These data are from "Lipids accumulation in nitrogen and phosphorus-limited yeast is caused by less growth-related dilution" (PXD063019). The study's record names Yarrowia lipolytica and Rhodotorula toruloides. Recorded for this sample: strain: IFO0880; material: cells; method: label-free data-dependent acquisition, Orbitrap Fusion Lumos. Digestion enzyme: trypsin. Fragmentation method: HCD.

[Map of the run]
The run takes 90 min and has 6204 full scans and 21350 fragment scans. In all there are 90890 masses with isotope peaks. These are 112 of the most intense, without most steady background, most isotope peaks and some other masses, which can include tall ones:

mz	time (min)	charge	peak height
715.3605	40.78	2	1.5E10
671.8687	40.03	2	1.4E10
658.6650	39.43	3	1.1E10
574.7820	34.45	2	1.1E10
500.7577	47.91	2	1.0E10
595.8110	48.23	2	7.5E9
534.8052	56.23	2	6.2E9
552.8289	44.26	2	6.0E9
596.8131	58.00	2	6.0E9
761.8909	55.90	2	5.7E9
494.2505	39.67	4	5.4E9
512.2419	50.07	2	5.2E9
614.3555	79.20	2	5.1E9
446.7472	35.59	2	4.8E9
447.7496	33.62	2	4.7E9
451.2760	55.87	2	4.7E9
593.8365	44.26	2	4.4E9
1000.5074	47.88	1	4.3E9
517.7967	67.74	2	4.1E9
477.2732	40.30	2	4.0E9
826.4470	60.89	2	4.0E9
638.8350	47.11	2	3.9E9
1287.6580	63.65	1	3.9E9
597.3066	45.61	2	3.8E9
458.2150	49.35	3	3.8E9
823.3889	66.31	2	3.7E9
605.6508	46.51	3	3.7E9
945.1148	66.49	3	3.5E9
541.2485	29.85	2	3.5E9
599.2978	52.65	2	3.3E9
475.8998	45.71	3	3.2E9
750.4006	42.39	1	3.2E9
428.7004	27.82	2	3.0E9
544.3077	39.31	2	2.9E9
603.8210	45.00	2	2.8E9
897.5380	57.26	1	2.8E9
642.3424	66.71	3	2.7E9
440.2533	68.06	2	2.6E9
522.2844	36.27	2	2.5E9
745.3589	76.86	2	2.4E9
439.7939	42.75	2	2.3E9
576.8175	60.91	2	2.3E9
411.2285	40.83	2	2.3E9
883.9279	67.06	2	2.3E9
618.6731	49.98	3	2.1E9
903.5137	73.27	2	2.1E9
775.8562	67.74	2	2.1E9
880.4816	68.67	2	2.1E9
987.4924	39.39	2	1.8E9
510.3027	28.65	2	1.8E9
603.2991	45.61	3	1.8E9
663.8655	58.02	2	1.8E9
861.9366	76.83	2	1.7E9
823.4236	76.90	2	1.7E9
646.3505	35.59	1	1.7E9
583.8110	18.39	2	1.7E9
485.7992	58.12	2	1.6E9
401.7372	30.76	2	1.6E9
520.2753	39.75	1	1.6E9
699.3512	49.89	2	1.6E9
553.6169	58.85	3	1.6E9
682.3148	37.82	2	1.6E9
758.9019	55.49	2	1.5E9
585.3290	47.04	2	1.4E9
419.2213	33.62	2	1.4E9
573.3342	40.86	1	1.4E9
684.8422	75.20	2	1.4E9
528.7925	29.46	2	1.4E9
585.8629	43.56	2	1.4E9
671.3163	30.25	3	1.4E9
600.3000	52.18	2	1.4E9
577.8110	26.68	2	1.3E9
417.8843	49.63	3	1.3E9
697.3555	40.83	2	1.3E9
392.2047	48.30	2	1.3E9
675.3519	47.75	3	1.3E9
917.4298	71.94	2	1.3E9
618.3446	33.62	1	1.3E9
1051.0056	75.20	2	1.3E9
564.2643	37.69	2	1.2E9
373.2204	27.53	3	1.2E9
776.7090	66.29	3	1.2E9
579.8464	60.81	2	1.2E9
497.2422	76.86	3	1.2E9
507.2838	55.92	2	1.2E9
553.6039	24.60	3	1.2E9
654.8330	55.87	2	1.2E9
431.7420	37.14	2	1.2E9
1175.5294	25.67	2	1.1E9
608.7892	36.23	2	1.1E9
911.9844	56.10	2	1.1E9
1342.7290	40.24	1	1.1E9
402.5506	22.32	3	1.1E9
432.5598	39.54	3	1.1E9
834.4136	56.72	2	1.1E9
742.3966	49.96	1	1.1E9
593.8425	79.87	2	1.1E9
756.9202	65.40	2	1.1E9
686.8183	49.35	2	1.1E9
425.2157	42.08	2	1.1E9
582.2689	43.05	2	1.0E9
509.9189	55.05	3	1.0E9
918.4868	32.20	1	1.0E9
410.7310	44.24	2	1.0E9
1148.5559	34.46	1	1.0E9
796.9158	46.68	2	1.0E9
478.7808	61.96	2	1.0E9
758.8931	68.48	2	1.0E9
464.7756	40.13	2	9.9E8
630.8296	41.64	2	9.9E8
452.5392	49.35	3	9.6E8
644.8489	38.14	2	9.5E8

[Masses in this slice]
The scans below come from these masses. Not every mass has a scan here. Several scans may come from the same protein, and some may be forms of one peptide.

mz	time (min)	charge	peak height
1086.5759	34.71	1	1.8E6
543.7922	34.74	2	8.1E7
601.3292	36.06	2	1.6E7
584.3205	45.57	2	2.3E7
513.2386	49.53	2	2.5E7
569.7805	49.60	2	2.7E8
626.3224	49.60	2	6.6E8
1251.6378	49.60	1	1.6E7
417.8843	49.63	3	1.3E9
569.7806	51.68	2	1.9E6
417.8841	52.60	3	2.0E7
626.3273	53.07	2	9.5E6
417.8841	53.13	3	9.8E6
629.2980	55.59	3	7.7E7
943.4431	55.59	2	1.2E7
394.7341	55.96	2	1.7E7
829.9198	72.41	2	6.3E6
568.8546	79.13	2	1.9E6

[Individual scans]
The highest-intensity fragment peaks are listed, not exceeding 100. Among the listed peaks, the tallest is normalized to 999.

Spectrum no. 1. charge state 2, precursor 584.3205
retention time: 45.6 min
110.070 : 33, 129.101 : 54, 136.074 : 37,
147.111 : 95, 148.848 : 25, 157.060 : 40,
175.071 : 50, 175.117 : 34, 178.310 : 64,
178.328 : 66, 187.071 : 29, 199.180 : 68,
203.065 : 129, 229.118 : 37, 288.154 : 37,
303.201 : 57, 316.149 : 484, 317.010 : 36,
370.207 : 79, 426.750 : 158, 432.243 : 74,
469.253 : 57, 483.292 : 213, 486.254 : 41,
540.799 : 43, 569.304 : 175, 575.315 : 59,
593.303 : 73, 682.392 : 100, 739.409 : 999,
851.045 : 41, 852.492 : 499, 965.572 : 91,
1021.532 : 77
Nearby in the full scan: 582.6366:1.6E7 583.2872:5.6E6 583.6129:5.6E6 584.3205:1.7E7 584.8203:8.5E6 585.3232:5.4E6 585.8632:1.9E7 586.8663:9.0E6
Assignments: y1 +K = 147.111, y3 +GV = 303.201, y4 +E = 432.243, y5 +H = 569.304, y6 +L = 682.392, y7 +G = 739.409, y7^2+ = 370.207, y8 +L = 852.492, y8^2+ = 426.750, y9 +L = 965.572, y9^2+ = 483.292, y10^2+ +D = 540.799, b2 +SD = 203.065, b3 +L = 316.149, b5 +LG = 486.254, b10 = 1021.532, y1-18 = 129.101, a2 = 175.071, a3 = 288.154, precursor-18^2+ = 575.315, int(EG) = 187.071, int(DL) = 229.118, imm H = 110.070
Candidate sequences:
  SDLLGLHEGVK (prob. 0.99)

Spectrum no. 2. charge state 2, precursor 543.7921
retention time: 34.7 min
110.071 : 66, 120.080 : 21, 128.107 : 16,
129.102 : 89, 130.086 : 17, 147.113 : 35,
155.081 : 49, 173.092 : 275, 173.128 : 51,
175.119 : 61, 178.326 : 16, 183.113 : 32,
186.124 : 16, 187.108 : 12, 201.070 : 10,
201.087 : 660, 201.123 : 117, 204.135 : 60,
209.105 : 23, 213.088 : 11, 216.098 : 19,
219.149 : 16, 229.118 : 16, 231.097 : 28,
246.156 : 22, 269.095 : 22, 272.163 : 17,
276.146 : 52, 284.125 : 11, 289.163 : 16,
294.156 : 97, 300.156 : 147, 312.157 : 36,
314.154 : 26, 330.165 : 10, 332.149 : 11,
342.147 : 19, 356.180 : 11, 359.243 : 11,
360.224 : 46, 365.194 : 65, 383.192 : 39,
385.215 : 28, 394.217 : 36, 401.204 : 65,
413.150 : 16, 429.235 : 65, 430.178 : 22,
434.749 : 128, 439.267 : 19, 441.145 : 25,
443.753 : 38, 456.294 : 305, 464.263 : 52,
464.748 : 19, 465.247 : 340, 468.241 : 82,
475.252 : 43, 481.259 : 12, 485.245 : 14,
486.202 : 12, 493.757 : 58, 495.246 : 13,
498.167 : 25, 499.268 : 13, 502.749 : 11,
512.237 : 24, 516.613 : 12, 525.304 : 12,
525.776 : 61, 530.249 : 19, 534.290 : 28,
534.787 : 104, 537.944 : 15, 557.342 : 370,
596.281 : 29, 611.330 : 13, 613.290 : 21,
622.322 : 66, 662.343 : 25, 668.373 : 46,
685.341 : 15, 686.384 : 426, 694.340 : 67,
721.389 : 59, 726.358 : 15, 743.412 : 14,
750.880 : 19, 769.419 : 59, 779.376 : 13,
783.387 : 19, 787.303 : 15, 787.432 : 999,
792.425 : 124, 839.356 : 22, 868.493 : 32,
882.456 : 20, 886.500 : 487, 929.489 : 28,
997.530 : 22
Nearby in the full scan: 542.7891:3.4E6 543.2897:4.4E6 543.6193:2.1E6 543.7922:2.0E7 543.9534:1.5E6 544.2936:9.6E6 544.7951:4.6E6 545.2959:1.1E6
Assignments: y1 +R = 175.119, y2 +A = 246.156, y3 +L = 359.243, y4 +P = 456.294, y5 +T = 557.342, y6 +E = 686.384, y7 +T = 787.432, y7^2+ = 394.217, y8 +V = 886.500, y8^2+ = 443.753, b2 +AE = 201.087, b3 +V = 300.156, b4 +T = 401.204, b5 +E = 530.249, y4-17 = 439.267, y6-18 = 668.373, y7-18 = 769.419, y7-18^2+ = 385.215, y8-18 = 868.493, y8-18^2+ = 434.749, y9-18 = 997.530, y9-18^2+ = 499.268, b4-18 = 383.192, b5-18 = 512.237, b6-18 = 613.290, a2 = 173.092, a3 = 272.163, precursor-18^2+ = 534.787, int(VT-28) = 173.128, int(VT-18) = 183.113, int(VT) = 201.123, int(TE-18) = 213.088, int(EV) = 229.118, int(TE) = 231.097, int(EVT-18) = 312.157, int(EVT) = 330.165
Candidate sequences:
  AEVTETPLAR (prob. 0.99)

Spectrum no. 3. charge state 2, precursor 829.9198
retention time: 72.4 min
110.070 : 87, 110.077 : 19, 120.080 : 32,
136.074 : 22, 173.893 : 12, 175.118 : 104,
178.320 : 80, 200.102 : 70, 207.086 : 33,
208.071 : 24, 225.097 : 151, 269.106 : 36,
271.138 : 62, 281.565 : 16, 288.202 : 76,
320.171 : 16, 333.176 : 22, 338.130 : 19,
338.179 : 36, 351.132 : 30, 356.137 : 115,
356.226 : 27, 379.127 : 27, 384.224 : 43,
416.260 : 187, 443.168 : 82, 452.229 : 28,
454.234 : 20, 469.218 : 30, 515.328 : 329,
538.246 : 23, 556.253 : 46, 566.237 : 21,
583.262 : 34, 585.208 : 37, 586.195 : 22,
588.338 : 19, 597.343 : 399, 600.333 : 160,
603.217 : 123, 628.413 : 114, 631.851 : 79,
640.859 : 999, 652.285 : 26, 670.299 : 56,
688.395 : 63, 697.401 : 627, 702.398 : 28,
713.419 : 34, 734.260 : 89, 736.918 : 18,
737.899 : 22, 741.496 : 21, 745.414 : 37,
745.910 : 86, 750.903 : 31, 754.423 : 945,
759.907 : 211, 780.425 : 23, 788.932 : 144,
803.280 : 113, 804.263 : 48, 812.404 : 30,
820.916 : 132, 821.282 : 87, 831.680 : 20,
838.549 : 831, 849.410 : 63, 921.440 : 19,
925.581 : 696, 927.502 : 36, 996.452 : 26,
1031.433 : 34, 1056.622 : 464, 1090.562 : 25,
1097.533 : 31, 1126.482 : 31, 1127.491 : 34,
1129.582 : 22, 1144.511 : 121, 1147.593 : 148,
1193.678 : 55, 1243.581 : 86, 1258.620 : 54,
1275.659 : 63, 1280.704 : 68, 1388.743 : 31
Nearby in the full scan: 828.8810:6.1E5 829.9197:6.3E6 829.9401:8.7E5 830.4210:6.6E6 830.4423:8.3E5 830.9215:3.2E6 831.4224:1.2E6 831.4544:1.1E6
Assignments: y1 +R = 175.118, y2 +I = 288.202, y3 +Q = 416.260, y4 +V = 515.328, y5 +I = 628.413, y6 +L = 741.496, y7 +P = 838.549, y8 +S = 925.581, y9 +M = 1056.622, y10 +H = 1193.678, y10^2+ = 597.343, y11 +S = 1280.704, y11^2+ = 640.859, y12^2+ +I = 697.401, y13^2+ +N = 754.423, b3 +C(+47.98)NI = 379.127, b5 +SH = 603.217, b6 +M = 734.260, b7 +S = 821.282, b9 +PL = 1031.433, b10 +I = 1144.511, b11 +V = 1243.581, y10-18^2+ = 588.338, y11-18^2+ = 631.851, y12-18^2+ = 688.395, y13-18^2+ = 745.414, y13-17^2+ = 745.910, b5-18 = 585.208, b5-17 = 586.195, b7-18 = 803.280, b7-17 = 804.263, b10-17 = 1127.491, a3 = 351.132, precursor-18^2+ = 820.916, int(SH-18) = 207.086, int(SH) = 225.097, int(HM) = 269.106, int(ISH-18) = 320.171, int(SHM-18) = 338.130, int(ISH) = 338.179, int(SHM) = 356.137, int(SHMS) = 443.168, int(ISHM) = 469.218, imm H = 110.070
Candidate sequences:
  C(+47.98)NISHMSPLIVQIR (prob. 0.90)

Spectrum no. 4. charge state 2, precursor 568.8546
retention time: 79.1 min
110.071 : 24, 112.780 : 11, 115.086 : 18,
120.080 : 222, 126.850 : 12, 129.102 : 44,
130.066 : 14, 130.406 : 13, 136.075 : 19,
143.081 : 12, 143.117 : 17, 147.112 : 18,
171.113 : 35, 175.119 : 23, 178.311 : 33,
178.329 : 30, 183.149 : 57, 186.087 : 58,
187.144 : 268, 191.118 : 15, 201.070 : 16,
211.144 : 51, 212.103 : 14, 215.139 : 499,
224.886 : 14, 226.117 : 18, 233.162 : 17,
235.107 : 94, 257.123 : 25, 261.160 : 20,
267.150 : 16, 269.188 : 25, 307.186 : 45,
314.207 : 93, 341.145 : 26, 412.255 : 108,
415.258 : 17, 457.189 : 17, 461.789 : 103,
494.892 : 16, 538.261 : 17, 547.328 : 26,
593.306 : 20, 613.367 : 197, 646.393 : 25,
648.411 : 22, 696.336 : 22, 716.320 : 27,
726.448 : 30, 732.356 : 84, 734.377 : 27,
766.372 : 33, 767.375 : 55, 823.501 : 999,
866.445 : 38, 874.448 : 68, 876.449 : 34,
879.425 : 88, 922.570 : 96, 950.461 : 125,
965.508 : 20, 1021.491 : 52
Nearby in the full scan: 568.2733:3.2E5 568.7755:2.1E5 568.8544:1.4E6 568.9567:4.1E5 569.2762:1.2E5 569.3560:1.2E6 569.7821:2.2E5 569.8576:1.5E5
Assignments: y1 +R = 175.119, y5 = 613.367, y5^2+ = 307.186, y6 +L = 726.448, y7 +P = 823.501, y7^2+ = 412.255, y8 +V = 922.570, y8^2+ = 461.789, b2 +TL = 215.139, b3 +V = 314.207, a2 = 187.144, int(PL-28) = 183.149, int(PL) = 211.144
Candidate sequences:
  TLVPLPELVR (prob. 0.75)

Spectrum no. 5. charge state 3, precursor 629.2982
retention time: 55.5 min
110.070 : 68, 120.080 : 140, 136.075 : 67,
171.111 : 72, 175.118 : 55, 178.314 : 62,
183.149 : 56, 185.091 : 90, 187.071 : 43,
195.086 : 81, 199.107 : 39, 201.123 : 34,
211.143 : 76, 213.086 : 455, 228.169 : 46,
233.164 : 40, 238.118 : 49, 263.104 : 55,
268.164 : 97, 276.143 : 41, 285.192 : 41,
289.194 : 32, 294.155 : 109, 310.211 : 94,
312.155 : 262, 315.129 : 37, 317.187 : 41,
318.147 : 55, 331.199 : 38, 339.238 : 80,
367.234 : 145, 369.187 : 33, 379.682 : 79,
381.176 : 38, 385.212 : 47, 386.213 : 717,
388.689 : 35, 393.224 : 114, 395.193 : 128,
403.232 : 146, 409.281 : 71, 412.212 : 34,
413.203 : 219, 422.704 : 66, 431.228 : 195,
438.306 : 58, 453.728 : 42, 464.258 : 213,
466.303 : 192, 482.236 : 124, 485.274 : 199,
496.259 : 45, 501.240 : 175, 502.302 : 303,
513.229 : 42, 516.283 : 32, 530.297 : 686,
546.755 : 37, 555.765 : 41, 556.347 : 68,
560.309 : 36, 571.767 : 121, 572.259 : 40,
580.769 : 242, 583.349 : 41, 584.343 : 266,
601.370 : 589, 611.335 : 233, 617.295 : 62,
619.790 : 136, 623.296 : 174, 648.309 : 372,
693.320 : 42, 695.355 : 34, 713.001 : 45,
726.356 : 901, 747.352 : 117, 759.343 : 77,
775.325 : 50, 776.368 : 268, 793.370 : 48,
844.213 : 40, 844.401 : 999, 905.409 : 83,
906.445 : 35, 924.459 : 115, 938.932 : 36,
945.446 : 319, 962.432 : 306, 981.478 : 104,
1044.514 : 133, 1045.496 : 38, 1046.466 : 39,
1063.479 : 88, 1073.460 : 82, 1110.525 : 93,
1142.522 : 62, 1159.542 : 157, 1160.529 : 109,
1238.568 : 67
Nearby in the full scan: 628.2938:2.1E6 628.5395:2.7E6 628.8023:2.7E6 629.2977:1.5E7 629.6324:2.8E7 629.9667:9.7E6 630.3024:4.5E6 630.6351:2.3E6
Assignments: y1 +R = 175.118, y3 +PN = 386.213, y4 +D = 501.240, y5 +F = 648.309, y6 +Q = 776.368, y6^2+ = 388.689, y7 +E = 905.409, y8 +G = 962.432, y9 +T = 1063.479, y10 +P = 1160.529, y10^2+ = 580.769, b2 +HG = 195.086, b3 +V = 294.155, b4 +V = 393.224, b5 +A = 464.258, b6 +F = 611.335, b7 +D = 726.356, b8^2+ +P = 412.212, b9 +T = 924.459, b10 +G = 981.478, b11 +E = 1110.525, b11^2+ = 555.765, b12 +Q = 1238.568, b12^2+ = 619.790, b13^2+ +F = 693.320, y3-17 = 369.187, y6-17 = 759.343, y6-18^2+ = 379.682, y10-18 = 1142.522, y10-18^2+ = 571.767, y10-17^2+ = 572.259, b3-18 = 276.143, b9-18 = 906.445, b9-18^2+ = 453.728, b10-18^2+ = 482.236, b11-18^2+ = 546.755, precursor-18^3+ = 623.296, int(VA) = 171.111, int(DP-28) = 185.091, int(GE) = 187.071, int(PT) = 199.107, int(DP) = 213.086, int(FD) = 263.104, int(GEQ) = 315.129, int(PTGEQ) = 513.229, imm H = 110.070, imm F = 120.080
Candidate sequences:
  HGVVAFDPTGEQFDPNR (prob. 0.99)

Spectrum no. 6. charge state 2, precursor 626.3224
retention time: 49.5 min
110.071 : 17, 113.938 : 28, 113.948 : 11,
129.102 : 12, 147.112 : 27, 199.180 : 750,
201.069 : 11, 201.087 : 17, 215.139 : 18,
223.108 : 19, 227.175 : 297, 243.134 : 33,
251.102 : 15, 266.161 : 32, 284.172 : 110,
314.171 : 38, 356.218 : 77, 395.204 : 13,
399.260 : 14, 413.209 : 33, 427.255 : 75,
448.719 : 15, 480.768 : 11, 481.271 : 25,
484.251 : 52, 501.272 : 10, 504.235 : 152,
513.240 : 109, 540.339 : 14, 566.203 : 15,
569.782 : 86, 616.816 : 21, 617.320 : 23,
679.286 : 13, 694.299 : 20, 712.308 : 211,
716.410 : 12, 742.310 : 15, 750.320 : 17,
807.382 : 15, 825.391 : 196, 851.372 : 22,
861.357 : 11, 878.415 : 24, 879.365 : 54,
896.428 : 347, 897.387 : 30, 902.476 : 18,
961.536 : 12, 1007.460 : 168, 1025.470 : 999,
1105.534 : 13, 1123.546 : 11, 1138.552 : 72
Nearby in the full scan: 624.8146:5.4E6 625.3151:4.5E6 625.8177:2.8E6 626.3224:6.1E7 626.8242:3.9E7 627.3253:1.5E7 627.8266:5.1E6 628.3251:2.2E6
Assignments: y1 +K = 147.112, y2 +H = 284.172, y3 +E = 413.209, y4 +A = 484.251, y5 +C(+125.05) = 712.308, y6 +L = 825.391, y7 +A = 896.428, y7^2+ = 448.719, y8 +E = 1025.470, y8^2+ = 513.240, y9 +I = 1138.552, y9^2+ = 569.782, b2 +LI = 227.175, b3 +E = 356.218, b4 +A = 427.255, b5 +L = 540.339, b9 = 1105.534, y1-18 = 129.102, y2-18 = 266.161, y3-18 = 395.204, y5-18 = 694.299, y6-18 = 807.382, y7-18 = 878.415, y8-18 = 1007.460, y8-18^2+ = 504.235, a2 = 199.180, a4 = 399.260, precursor-18^2+ = 617.320, int(EA) = 201.087, int(IE-28) = 215.139, int(IE) = 243.134, int(IEA) = 314.171, int(C(+125.05)AEH) = 566.203, imm H = 110.071
Candidate sequences:
  LIEALC(+125.05)AEHK (prob. 0.99)

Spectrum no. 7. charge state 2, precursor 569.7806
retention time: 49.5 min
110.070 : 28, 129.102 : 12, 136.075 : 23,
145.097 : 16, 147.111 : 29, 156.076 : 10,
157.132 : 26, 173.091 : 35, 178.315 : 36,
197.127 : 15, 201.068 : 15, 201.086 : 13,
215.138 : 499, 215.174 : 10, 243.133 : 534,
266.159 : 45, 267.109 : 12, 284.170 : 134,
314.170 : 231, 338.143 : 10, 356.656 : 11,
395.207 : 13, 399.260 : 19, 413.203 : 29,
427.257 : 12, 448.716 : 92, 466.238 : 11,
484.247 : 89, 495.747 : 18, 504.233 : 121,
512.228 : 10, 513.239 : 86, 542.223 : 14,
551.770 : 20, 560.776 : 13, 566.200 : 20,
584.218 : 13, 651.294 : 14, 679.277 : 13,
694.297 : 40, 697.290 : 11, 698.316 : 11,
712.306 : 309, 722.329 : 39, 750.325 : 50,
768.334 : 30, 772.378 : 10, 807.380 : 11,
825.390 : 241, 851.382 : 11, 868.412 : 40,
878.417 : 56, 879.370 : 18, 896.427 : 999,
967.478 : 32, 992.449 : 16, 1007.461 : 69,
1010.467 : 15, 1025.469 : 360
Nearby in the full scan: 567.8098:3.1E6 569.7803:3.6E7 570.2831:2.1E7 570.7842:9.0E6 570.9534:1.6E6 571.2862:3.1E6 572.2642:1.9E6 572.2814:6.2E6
Against scan 6, this peptide measures about 113.08 Da lighter. The two peak together, so the shorter may have broken off the longer in the ion source. Recurring here: scan 6's y2, y4, y5, y6, y7, y7^2+, y8 and y8^2+. Moved by the same mass: scan 6's b3 to 243.133 (b2 here), b4 to 314.170 (b3 here), b5 to 427.257 (b4 here), b9 to 992.449 (b8 here).
Assignments: y1 +K = 147.111, y2 +H = 284.170, y4 +AE = 484.247, y5 +C(+125.05) = 712.306, y5^2+ = 356.656, y6 +L = 825.390, y6^2+ = 413.203, y7 +A = 896.427, y7^2+ = 448.716, y8 +E = 1025.469, y8^2+ = 513.239, b2 +IE = 243.133, b3 +A = 314.170, b4 +L = 427.257, b8 = 992.449, y1-18 = 129.102, y2-18 = 266.159, y3-18 = 395.207, y4-18 = 466.238, y5-18 = 694.297, y6-18 = 807.380, y7-18 = 878.417, y8-18 = 1007.461, y8-18^2+ = 504.233, a2 = 215.138, a4 = 399.260, precursor-18^2+ = 560.776, int(EA-28) = 173.091, int(EA) = 201.086, int(EH) = 267.109, int(AEH) = 338.143, int(EALC(+125.05)) = 542.223, int(C(+125.05)AEH) = 566.200, imm H = 110.070
Candidate sequences:
  IEALC(+125.05)AEHK (prob. 0.99)

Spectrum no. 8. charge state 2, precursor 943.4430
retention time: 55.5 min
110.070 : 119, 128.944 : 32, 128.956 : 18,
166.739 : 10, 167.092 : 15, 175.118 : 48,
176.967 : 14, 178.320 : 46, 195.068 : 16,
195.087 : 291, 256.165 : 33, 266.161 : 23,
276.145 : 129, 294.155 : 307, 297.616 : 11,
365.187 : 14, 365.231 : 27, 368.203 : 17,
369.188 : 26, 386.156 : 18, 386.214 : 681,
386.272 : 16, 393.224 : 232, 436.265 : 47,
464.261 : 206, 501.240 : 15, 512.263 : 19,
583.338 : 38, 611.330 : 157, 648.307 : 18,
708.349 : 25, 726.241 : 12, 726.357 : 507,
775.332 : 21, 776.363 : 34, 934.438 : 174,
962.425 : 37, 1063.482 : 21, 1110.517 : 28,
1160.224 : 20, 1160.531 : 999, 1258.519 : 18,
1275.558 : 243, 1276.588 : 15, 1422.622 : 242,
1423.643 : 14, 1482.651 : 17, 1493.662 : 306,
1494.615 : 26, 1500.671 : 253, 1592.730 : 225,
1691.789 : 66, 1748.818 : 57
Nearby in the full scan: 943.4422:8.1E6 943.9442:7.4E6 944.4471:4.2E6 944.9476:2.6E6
Same neutral mass as scan 5, at another charge and at about the same time. The peaks in common include that scan's y1, y3, y4, y5, y6, y8, y9 and y10.
Assignments: y1 +R = 175.118, y3 +PN = 386.214, y4 +D = 501.240, y5 +F = 648.307, y6 +Q = 776.363, y8 +GE = 962.425, y9 +T = 1063.482, y10 +P = 1160.531, y11 +D = 1275.558, y12 +F = 1422.622, y13 +A = 1493.662, y14 +V = 1592.730, y15 +V = 1691.789, y16 +G = 1748.818, b2 +HG = 195.087, b3 +V = 294.155, b4 +V = 393.224, b5 +A = 464.261, b6 +F = 611.330, b7 +D = 726.357, b11 = 1110.517, b14 +QFD = 1500.671, y3-18 = 368.203, y3-17 = 369.188, y11-17 = 1258.519, b3-18 = 276.145, b7-18 = 708.349, b14-18 = 1482.651, a2 = 167.092, a3 = 266.161, a4 = 365.231, a5 = 436.265, a6 = 583.338, precursor-18^2+ = 934.438, int(GVV) = 256.165, imm H = 110.070
Candidate sequences:
  HGVVAFDPTGEQFDPNR (prob. 0.99)

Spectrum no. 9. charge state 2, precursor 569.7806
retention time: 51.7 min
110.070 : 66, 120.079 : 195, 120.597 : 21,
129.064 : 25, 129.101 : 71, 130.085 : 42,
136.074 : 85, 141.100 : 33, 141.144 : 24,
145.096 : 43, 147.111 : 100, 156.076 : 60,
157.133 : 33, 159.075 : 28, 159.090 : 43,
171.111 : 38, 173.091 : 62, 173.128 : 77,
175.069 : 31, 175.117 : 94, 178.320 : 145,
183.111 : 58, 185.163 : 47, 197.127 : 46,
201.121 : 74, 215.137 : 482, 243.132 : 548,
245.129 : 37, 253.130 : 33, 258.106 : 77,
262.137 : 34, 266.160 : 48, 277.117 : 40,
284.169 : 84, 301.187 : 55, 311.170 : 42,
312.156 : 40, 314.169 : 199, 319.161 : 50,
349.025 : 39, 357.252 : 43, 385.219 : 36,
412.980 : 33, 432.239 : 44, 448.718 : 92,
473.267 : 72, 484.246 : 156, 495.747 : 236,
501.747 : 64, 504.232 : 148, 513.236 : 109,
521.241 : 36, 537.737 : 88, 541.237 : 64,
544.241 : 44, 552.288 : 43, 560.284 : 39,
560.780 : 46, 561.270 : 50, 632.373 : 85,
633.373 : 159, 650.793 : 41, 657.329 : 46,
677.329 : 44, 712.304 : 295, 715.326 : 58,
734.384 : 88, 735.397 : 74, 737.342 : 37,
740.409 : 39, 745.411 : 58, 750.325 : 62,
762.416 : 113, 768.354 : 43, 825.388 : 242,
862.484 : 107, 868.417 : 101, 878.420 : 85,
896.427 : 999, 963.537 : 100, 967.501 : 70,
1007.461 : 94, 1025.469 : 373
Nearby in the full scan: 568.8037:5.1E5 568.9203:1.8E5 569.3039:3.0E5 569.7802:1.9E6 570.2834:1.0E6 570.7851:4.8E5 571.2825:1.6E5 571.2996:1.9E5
Same precursor as scan 7, but 2 min later. The peaks in common include scan 7's y2, y4, y5, y6, y7, y7^2+, y8 and y8^2+.
Assignments: y1 +K = 147.111, y2 +H = 284.169, y4 +AE = 484.246, y5 +C(+125.05) = 712.304, y6 +L = 825.388, y7 +A = 896.427, y7^2+ = 448.718, y8 +E = 1025.469, y8^2+ = 513.236, b2 +IE = 243.132, b3 +A = 314.169, y1-18 = 129.101, y1-17 = 130.085, y2-18 = 266.160, y7-18 = 878.420, y8-18 = 1007.461, y8-18^2+ = 504.232, a2 = 215.137, precursor-17^2+ = 561.270, imm H = 110.070
Candidate sequences:
  IEALC(+125.05)AEHK (prob. 0.99)

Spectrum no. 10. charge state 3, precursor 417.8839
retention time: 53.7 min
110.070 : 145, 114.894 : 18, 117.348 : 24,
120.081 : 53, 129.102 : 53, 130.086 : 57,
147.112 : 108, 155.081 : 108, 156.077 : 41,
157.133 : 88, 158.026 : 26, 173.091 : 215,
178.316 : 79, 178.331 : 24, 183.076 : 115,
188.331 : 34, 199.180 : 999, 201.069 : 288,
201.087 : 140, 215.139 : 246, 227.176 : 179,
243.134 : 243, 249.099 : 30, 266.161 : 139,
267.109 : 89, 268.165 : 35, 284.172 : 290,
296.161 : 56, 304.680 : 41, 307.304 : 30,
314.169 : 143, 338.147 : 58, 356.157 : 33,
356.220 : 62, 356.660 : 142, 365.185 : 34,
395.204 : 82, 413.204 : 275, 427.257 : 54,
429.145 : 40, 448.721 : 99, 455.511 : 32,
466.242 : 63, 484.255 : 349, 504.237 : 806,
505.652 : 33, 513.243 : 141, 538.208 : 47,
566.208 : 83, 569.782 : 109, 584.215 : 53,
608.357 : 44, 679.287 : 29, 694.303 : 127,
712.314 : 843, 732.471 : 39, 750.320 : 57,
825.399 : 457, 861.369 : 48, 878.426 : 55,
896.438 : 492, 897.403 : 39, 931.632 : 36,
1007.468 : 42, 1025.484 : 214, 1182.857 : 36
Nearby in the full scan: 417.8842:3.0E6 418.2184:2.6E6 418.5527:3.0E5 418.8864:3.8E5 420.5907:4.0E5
The same neutral mass as scan 6, at another charge, but 4 min later. The peaks in common include scan 6's y4, y5, y6, y7, y7^2+, y8, y8^2+ and y9^2+.
Assignments: y1 +K = 147.112, y2 +H = 284.172, y4 +AE = 484.255, y5 +C(+125.05) = 712.314, y5^2+ = 356.660, y6 +L = 825.399, y6^2+ = 413.204, y7 +A = 896.438, y7^2+ = 448.721, y8 +E = 1025.484, y8^2+ = 513.243, y9^2+ +I = 569.782, b2 +LI = 227.176, b3 +E = 356.220, b4 +A = 427.257, y1-18 = 129.102, y1-17 = 130.086, y2-18 = 266.161, y3-18 = 395.204, y4-18 = 466.242, y5-18 = 694.303, y7-18 = 878.426, y8-18 = 1007.468, y8-18^2+ = 504.237, a2 = 199.180, int(EA-28) = 173.091, int(EA-18) = 183.076, int(EA) = 201.087, int(IE-28) = 215.139, int(IE) = 243.134, int(EH-18) = 249.099, int(EH) = 267.109, int(AEH) = 338.147, int(C(+125.05)AE) = 429.145, int(C(+125.05)AEH) = 566.208, imm H = 110.070
Candidate sequences:
  LIEALC(+125.05)AEHK (prob. 0.99)

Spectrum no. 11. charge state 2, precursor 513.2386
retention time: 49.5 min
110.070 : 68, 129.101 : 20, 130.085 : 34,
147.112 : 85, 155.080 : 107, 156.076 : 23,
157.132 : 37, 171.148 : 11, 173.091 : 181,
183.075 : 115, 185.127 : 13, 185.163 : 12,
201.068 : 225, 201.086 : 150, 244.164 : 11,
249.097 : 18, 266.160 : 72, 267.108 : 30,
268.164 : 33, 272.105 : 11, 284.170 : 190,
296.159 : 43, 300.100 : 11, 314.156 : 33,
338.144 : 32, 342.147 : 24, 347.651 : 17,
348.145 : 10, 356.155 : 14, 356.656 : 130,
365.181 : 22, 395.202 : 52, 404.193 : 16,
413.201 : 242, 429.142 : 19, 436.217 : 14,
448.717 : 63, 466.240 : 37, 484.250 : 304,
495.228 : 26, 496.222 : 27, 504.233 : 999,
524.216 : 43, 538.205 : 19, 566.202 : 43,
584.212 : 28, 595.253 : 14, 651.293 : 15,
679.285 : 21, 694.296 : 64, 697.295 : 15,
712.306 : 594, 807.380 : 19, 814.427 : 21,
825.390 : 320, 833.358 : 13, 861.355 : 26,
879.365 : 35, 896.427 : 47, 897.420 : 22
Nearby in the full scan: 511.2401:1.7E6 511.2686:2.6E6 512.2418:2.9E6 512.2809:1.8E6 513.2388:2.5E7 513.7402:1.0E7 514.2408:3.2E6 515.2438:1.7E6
Against scan 7, the neutral mass is about 113.08 Da lighter. Shared peaks include scan 7's y2, y4, y5, y5^2+, y6, y6^2+, y7 and y7^2+. Moved by the same mass: that scan's b3 to 201.086 (b2 here), b8 to 879.365 (b7 here).
Assignments: y1 +K = 147.112, y2 +H = 284.170, y4 +AE = 484.250, y5 +C(+125.05) = 712.306, y5^2+ = 356.656, y6 +L = 825.390, y6^2+ = 413.201, y7 +A = 896.427, y7^2+ = 448.717, b2 +EA = 201.086, b7 = 879.365, y1-18 = 129.101, y1-17 = 130.085, y2-18 = 266.160, y3-18 = 395.202, y4-18 = 466.240, y5-18 = 694.296, y5-18^2+ = 347.651, y5-17^2+ = 348.145, y6-18 = 807.380, y6-18^2+ = 404.193, b2-18 = 183.075, b3-18 = 296.159, b4-18 = 524.216, b5-18 = 595.253, b7-18 = 861.355, a2 = 173.091, precursor-18^2+ = 504.233, int(AL-28) = 157.132, int(AL) = 185.127, int(EH-18) = 249.097, int(EH) = 267.108, int(C(+125.05)A-28) = 272.105, int(C(+125.05)A) = 300.100, int(AEH) = 338.144, int(LC(+125.05)) = 342.147, int(C(+125.05)AE) = 429.142, int(C(+125.05)AEH) = 566.202, imm H = 110.070
Candidate sequences:
  EALC(+125.05)AEHK (prob. 0.99)

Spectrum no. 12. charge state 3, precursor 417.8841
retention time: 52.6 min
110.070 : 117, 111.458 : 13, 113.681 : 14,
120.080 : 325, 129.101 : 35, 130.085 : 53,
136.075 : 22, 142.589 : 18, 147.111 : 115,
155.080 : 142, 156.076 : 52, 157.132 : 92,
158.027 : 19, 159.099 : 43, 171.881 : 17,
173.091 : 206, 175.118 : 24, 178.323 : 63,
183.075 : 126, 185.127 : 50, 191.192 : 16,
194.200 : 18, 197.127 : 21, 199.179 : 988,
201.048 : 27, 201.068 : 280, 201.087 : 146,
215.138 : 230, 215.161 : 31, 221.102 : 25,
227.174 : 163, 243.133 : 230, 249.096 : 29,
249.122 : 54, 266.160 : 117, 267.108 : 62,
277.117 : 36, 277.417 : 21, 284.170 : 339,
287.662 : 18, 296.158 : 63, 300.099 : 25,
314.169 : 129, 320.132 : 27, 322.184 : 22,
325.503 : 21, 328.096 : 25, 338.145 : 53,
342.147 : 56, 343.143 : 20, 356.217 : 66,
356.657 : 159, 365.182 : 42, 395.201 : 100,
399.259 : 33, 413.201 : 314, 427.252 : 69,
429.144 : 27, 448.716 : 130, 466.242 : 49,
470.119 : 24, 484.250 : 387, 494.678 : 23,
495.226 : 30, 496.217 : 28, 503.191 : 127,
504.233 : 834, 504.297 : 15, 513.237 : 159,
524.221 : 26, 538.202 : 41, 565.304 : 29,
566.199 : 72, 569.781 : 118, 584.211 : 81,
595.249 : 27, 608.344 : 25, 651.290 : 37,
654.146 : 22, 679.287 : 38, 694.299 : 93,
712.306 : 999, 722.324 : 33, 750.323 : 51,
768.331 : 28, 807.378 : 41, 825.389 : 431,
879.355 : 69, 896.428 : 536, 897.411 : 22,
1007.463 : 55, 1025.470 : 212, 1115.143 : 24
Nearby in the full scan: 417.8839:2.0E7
Same neutral mass as scan 6, at another charge, but 3 min later. The peaks in common include that scan's y4, y5, y6, y7, y7^2+, y8, y8^2+ and y9^2+.
Assignments: y1 +K = 147.111, y2 +H = 284.170, y2^2+ = 142.589, y4 +AE = 484.250, y5 +C(+125.05) = 712.306, y5^2+ = 356.657, y6 +L = 825.389, y6^2+ = 413.201, y7 +A = 896.428, y7^2+ = 448.716, y8 +E = 1025.470, y8^2+ = 513.237, y9^2+ +I = 569.781, b2 +LI = 227.174, b3 +E = 356.217, b4 +A = 427.252, y1-18 = 129.101, y1-17 = 130.085, y2-18 = 266.160, y3-18 = 395.201, y4-18 = 466.242, y5-18 = 694.299, y6-18 = 807.378, y8-18 = 1007.463, y8-18^2+ = 504.233, a2 = 199.179, a4 = 399.259, int(AL-28) = 157.132, int(EA-28) = 173.091, int(EA-18) = 183.075, int(AL) = 185.127, int(EA) = 201.087, int(IE-28) = 215.138, int(IE) = 243.133, int(EH-18) = 249.096, int(EH) = 267.108, int(IEA-18) = 296.158, int(C(+125.05)A) = 300.099, int(IEA) = 314.169, int(AEH-18) = 320.132, int(AEH) = 338.145, int(LC(+125.05)) = 342.147, int(C(+125.05)AE) = 429.144, int(C(+125.05)AEH) = 566.199, imm H = 110.070
Candidate sequences:
  LIEALC(+125.05)AEHK (prob. 0.99)

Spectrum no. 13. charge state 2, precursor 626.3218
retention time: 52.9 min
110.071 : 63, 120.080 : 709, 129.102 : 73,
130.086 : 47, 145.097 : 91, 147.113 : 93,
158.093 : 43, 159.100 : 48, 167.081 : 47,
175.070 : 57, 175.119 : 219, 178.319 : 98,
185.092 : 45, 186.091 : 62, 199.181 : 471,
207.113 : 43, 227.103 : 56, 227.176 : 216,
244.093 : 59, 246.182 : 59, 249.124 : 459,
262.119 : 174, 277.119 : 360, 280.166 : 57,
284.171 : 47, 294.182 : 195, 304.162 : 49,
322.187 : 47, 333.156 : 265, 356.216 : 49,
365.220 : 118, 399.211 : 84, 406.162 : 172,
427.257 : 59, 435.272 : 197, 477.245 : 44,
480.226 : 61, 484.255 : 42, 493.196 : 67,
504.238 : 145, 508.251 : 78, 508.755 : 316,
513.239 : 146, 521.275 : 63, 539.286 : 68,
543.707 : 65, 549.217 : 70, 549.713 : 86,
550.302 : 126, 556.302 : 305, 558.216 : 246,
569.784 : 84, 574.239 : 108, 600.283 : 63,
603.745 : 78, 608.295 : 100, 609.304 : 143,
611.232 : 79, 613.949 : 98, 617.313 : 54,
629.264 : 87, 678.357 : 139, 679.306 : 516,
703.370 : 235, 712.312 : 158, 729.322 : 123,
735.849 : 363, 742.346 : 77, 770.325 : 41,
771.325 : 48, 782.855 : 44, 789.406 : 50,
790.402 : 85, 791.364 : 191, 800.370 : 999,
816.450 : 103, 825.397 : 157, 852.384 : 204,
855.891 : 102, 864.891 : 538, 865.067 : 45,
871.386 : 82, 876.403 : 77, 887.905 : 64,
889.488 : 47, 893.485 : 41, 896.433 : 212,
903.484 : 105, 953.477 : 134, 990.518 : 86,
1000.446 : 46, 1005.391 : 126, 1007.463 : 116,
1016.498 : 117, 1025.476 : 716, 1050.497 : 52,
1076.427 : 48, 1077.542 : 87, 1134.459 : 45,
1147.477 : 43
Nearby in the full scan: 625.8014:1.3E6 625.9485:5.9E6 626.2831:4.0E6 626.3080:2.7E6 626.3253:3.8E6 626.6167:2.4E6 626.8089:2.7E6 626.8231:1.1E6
The same neutral mass as scan 10, at another charge. The peaks in common include scan 10's y2, y4, y5, y6, y7, y8, y8^2+ and y9^2+.
Assignments: y1 +K = 147.113, y2 +H = 284.171, y4 +AE = 484.255, y5 +C(+125.05) = 712.312, y6 +L = 825.397, y7 +A = 896.433, y8 +E = 1025.476, y8^2+ = 513.239, y9^2+ +I = 569.784, b2 +LI = 227.176, b3 +E = 356.216, b4 +A = 427.257, y1-18 = 129.102, y1-17 = 130.086, y8-18 = 1007.463, y8-18^2+ = 504.238, a2 = 199.181, precursor-18^2+ = 617.313, imm H = 110.071
Candidate sequences:
  LIEALC(+125.05)AEHK (prob. 0.99)

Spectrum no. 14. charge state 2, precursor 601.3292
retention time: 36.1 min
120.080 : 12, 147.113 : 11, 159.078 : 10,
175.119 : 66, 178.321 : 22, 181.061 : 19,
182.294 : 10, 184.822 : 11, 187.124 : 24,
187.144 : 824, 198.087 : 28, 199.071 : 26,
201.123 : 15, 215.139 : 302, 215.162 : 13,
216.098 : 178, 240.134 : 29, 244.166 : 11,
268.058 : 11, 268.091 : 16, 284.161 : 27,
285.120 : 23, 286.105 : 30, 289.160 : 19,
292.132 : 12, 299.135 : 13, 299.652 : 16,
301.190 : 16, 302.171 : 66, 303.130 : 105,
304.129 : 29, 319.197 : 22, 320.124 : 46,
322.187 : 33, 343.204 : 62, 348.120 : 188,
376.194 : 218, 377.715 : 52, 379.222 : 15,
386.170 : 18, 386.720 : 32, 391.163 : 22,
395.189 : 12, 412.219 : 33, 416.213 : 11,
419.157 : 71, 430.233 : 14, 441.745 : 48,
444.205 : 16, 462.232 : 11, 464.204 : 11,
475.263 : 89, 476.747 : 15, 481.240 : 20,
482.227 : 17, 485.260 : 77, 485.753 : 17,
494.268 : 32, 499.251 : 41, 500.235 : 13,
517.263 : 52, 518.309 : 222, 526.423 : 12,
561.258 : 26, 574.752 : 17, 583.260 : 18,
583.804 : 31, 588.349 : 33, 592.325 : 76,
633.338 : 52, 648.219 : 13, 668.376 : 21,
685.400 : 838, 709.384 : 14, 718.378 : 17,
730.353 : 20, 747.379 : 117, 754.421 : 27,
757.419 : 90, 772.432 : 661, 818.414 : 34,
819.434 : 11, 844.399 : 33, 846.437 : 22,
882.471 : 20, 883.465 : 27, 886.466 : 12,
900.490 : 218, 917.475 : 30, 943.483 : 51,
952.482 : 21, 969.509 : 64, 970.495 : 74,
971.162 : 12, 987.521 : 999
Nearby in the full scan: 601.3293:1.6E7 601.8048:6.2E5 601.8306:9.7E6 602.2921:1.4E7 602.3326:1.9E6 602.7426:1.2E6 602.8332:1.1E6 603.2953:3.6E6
Assignments: y1 +R = 175.119, y2 +N = 289.160, y3 +S = 376.194, y4 +V = 475.263, y5 +L = 588.349, y6 +P = 685.400, y6^2+ = 343.204, y7 +S = 772.432, y7^2+ = 386.720, y8 +Q = 900.490, y9 +S = 987.521, y9^2+ = 494.268, b2 +TL = 215.139, b3 +S = 302.171, b4 +Q = 430.233, b5 +S = 517.263, y6-17 = 668.376, y7-18 = 754.421, y7-18^2+ = 377.715, y8-18 = 882.471, y8-17 = 883.465, y8-18^2+ = 441.745, y9-18 = 969.509, y9-17 = 970.495, y9-18^2+ = 485.260, y9-17^2+ = 485.753, b3-18 = 284.161, b4-18 = 412.219, b5-18 = 499.251, b5-17 = 500.235, b7-18 = 709.384, a2 = 187.144, precursor-18^2+ = 592.325, int(SQ-18) = 198.087, int(LS) = 201.123, int(SQ) = 216.098, int(SQS-18) = 285.120, int(SQS) = 303.130, int(LSQS) = 416.213
Candidate sequences:
  TLSQSPLVSNR (prob. 0.99)

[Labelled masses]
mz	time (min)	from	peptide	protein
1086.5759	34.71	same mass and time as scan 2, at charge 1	AEVTETPLAR	COP9 signalosome complex subunit 5 (A0A0K3CIH9)
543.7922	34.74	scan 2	AEVTETPLAR	COP9 signalosome complex subunit 5 (A0A0K3CIH9)
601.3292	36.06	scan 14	TLSQSPLVSNR	COP9 signalosome complex subunit 5 (A0A0K3CIH9)
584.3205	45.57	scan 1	SDLLGLHEGVK	GrpE protein homolog (A0A0K3CEG9)
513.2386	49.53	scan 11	EALC(+125.05)AEHK	40S ribosomal protein S12 (A0A511KGH5)
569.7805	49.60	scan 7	IEALC(+125.05)AEHK	40S ribosomal protein S12 (A0A511KGH5)
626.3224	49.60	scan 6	LIEALC(+125.05)AEHK	40S ribosomal protein S12 (A0A511KGH5)
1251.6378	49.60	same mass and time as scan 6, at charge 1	LIEALC(+125.05)AEHK	40S ribosomal protein S12 (A0A511KGH5)
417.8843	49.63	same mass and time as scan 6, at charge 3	LIEALC(+125.05)AEHK	40S ribosomal protein S12 (A0A511KGH5)
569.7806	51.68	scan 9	IEALC(+125.05)AEHK	40S ribosomal protein S12 (A0A511KGH5)
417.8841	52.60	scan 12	LIEALC(+125.05)AEHK	40S ribosomal protein S12 (A0A511KGH5)
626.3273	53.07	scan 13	LIEALC(+125.05)AEHK	40S ribosomal protein S12 (A0A511KGH5)
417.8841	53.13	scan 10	LIEALC(+125.05)AEHK	40S ribosomal protein S12 (A0A511KGH5)
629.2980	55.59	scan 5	HGVVAFDPTGEQFDPNR	GrpE protein homolog (A0A0K3CEG9)
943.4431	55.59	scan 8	HGVVAFDPTGEQFDPNR	GrpE protein homolog (A0A0K3CEG9)
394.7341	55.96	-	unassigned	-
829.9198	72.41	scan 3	C(+47.98)NISHMSPLIVQIR	COP9 signalosome complex subunit 5 (A0A0K3CIH9)
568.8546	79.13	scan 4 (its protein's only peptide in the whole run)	TLVPLPELVR (uncertain)	RHTO0S10e01486g1_1 (A0A061B4F5), if the peptide is right (rests on one peptide)

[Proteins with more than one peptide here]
- Scans 1, 5 and 8: 2 peptides of GrpE protein homolog (FGENESH: predicted gene_6.96, A0A0K3CEG9). These scans cover residues 163-173 and 186-202 of its 246 residues.
- Scans 2, 3 and 14: 3 peptides of COP9 signalosome complex subunit 5 (FGENESH: predicted gene_10.162, A0A0K3CIH9). These scans cover residues 246-256, 281-294 and 327-336 of its 389 residues.
- Scans 6, 7, 9, 10, 11, 12 and 13: 3 peptides of 40S ribosomal protein S12 (Rt10032_c07g3032, A0A511KGH5). These scans cover residues 81-90 of its 194 residues.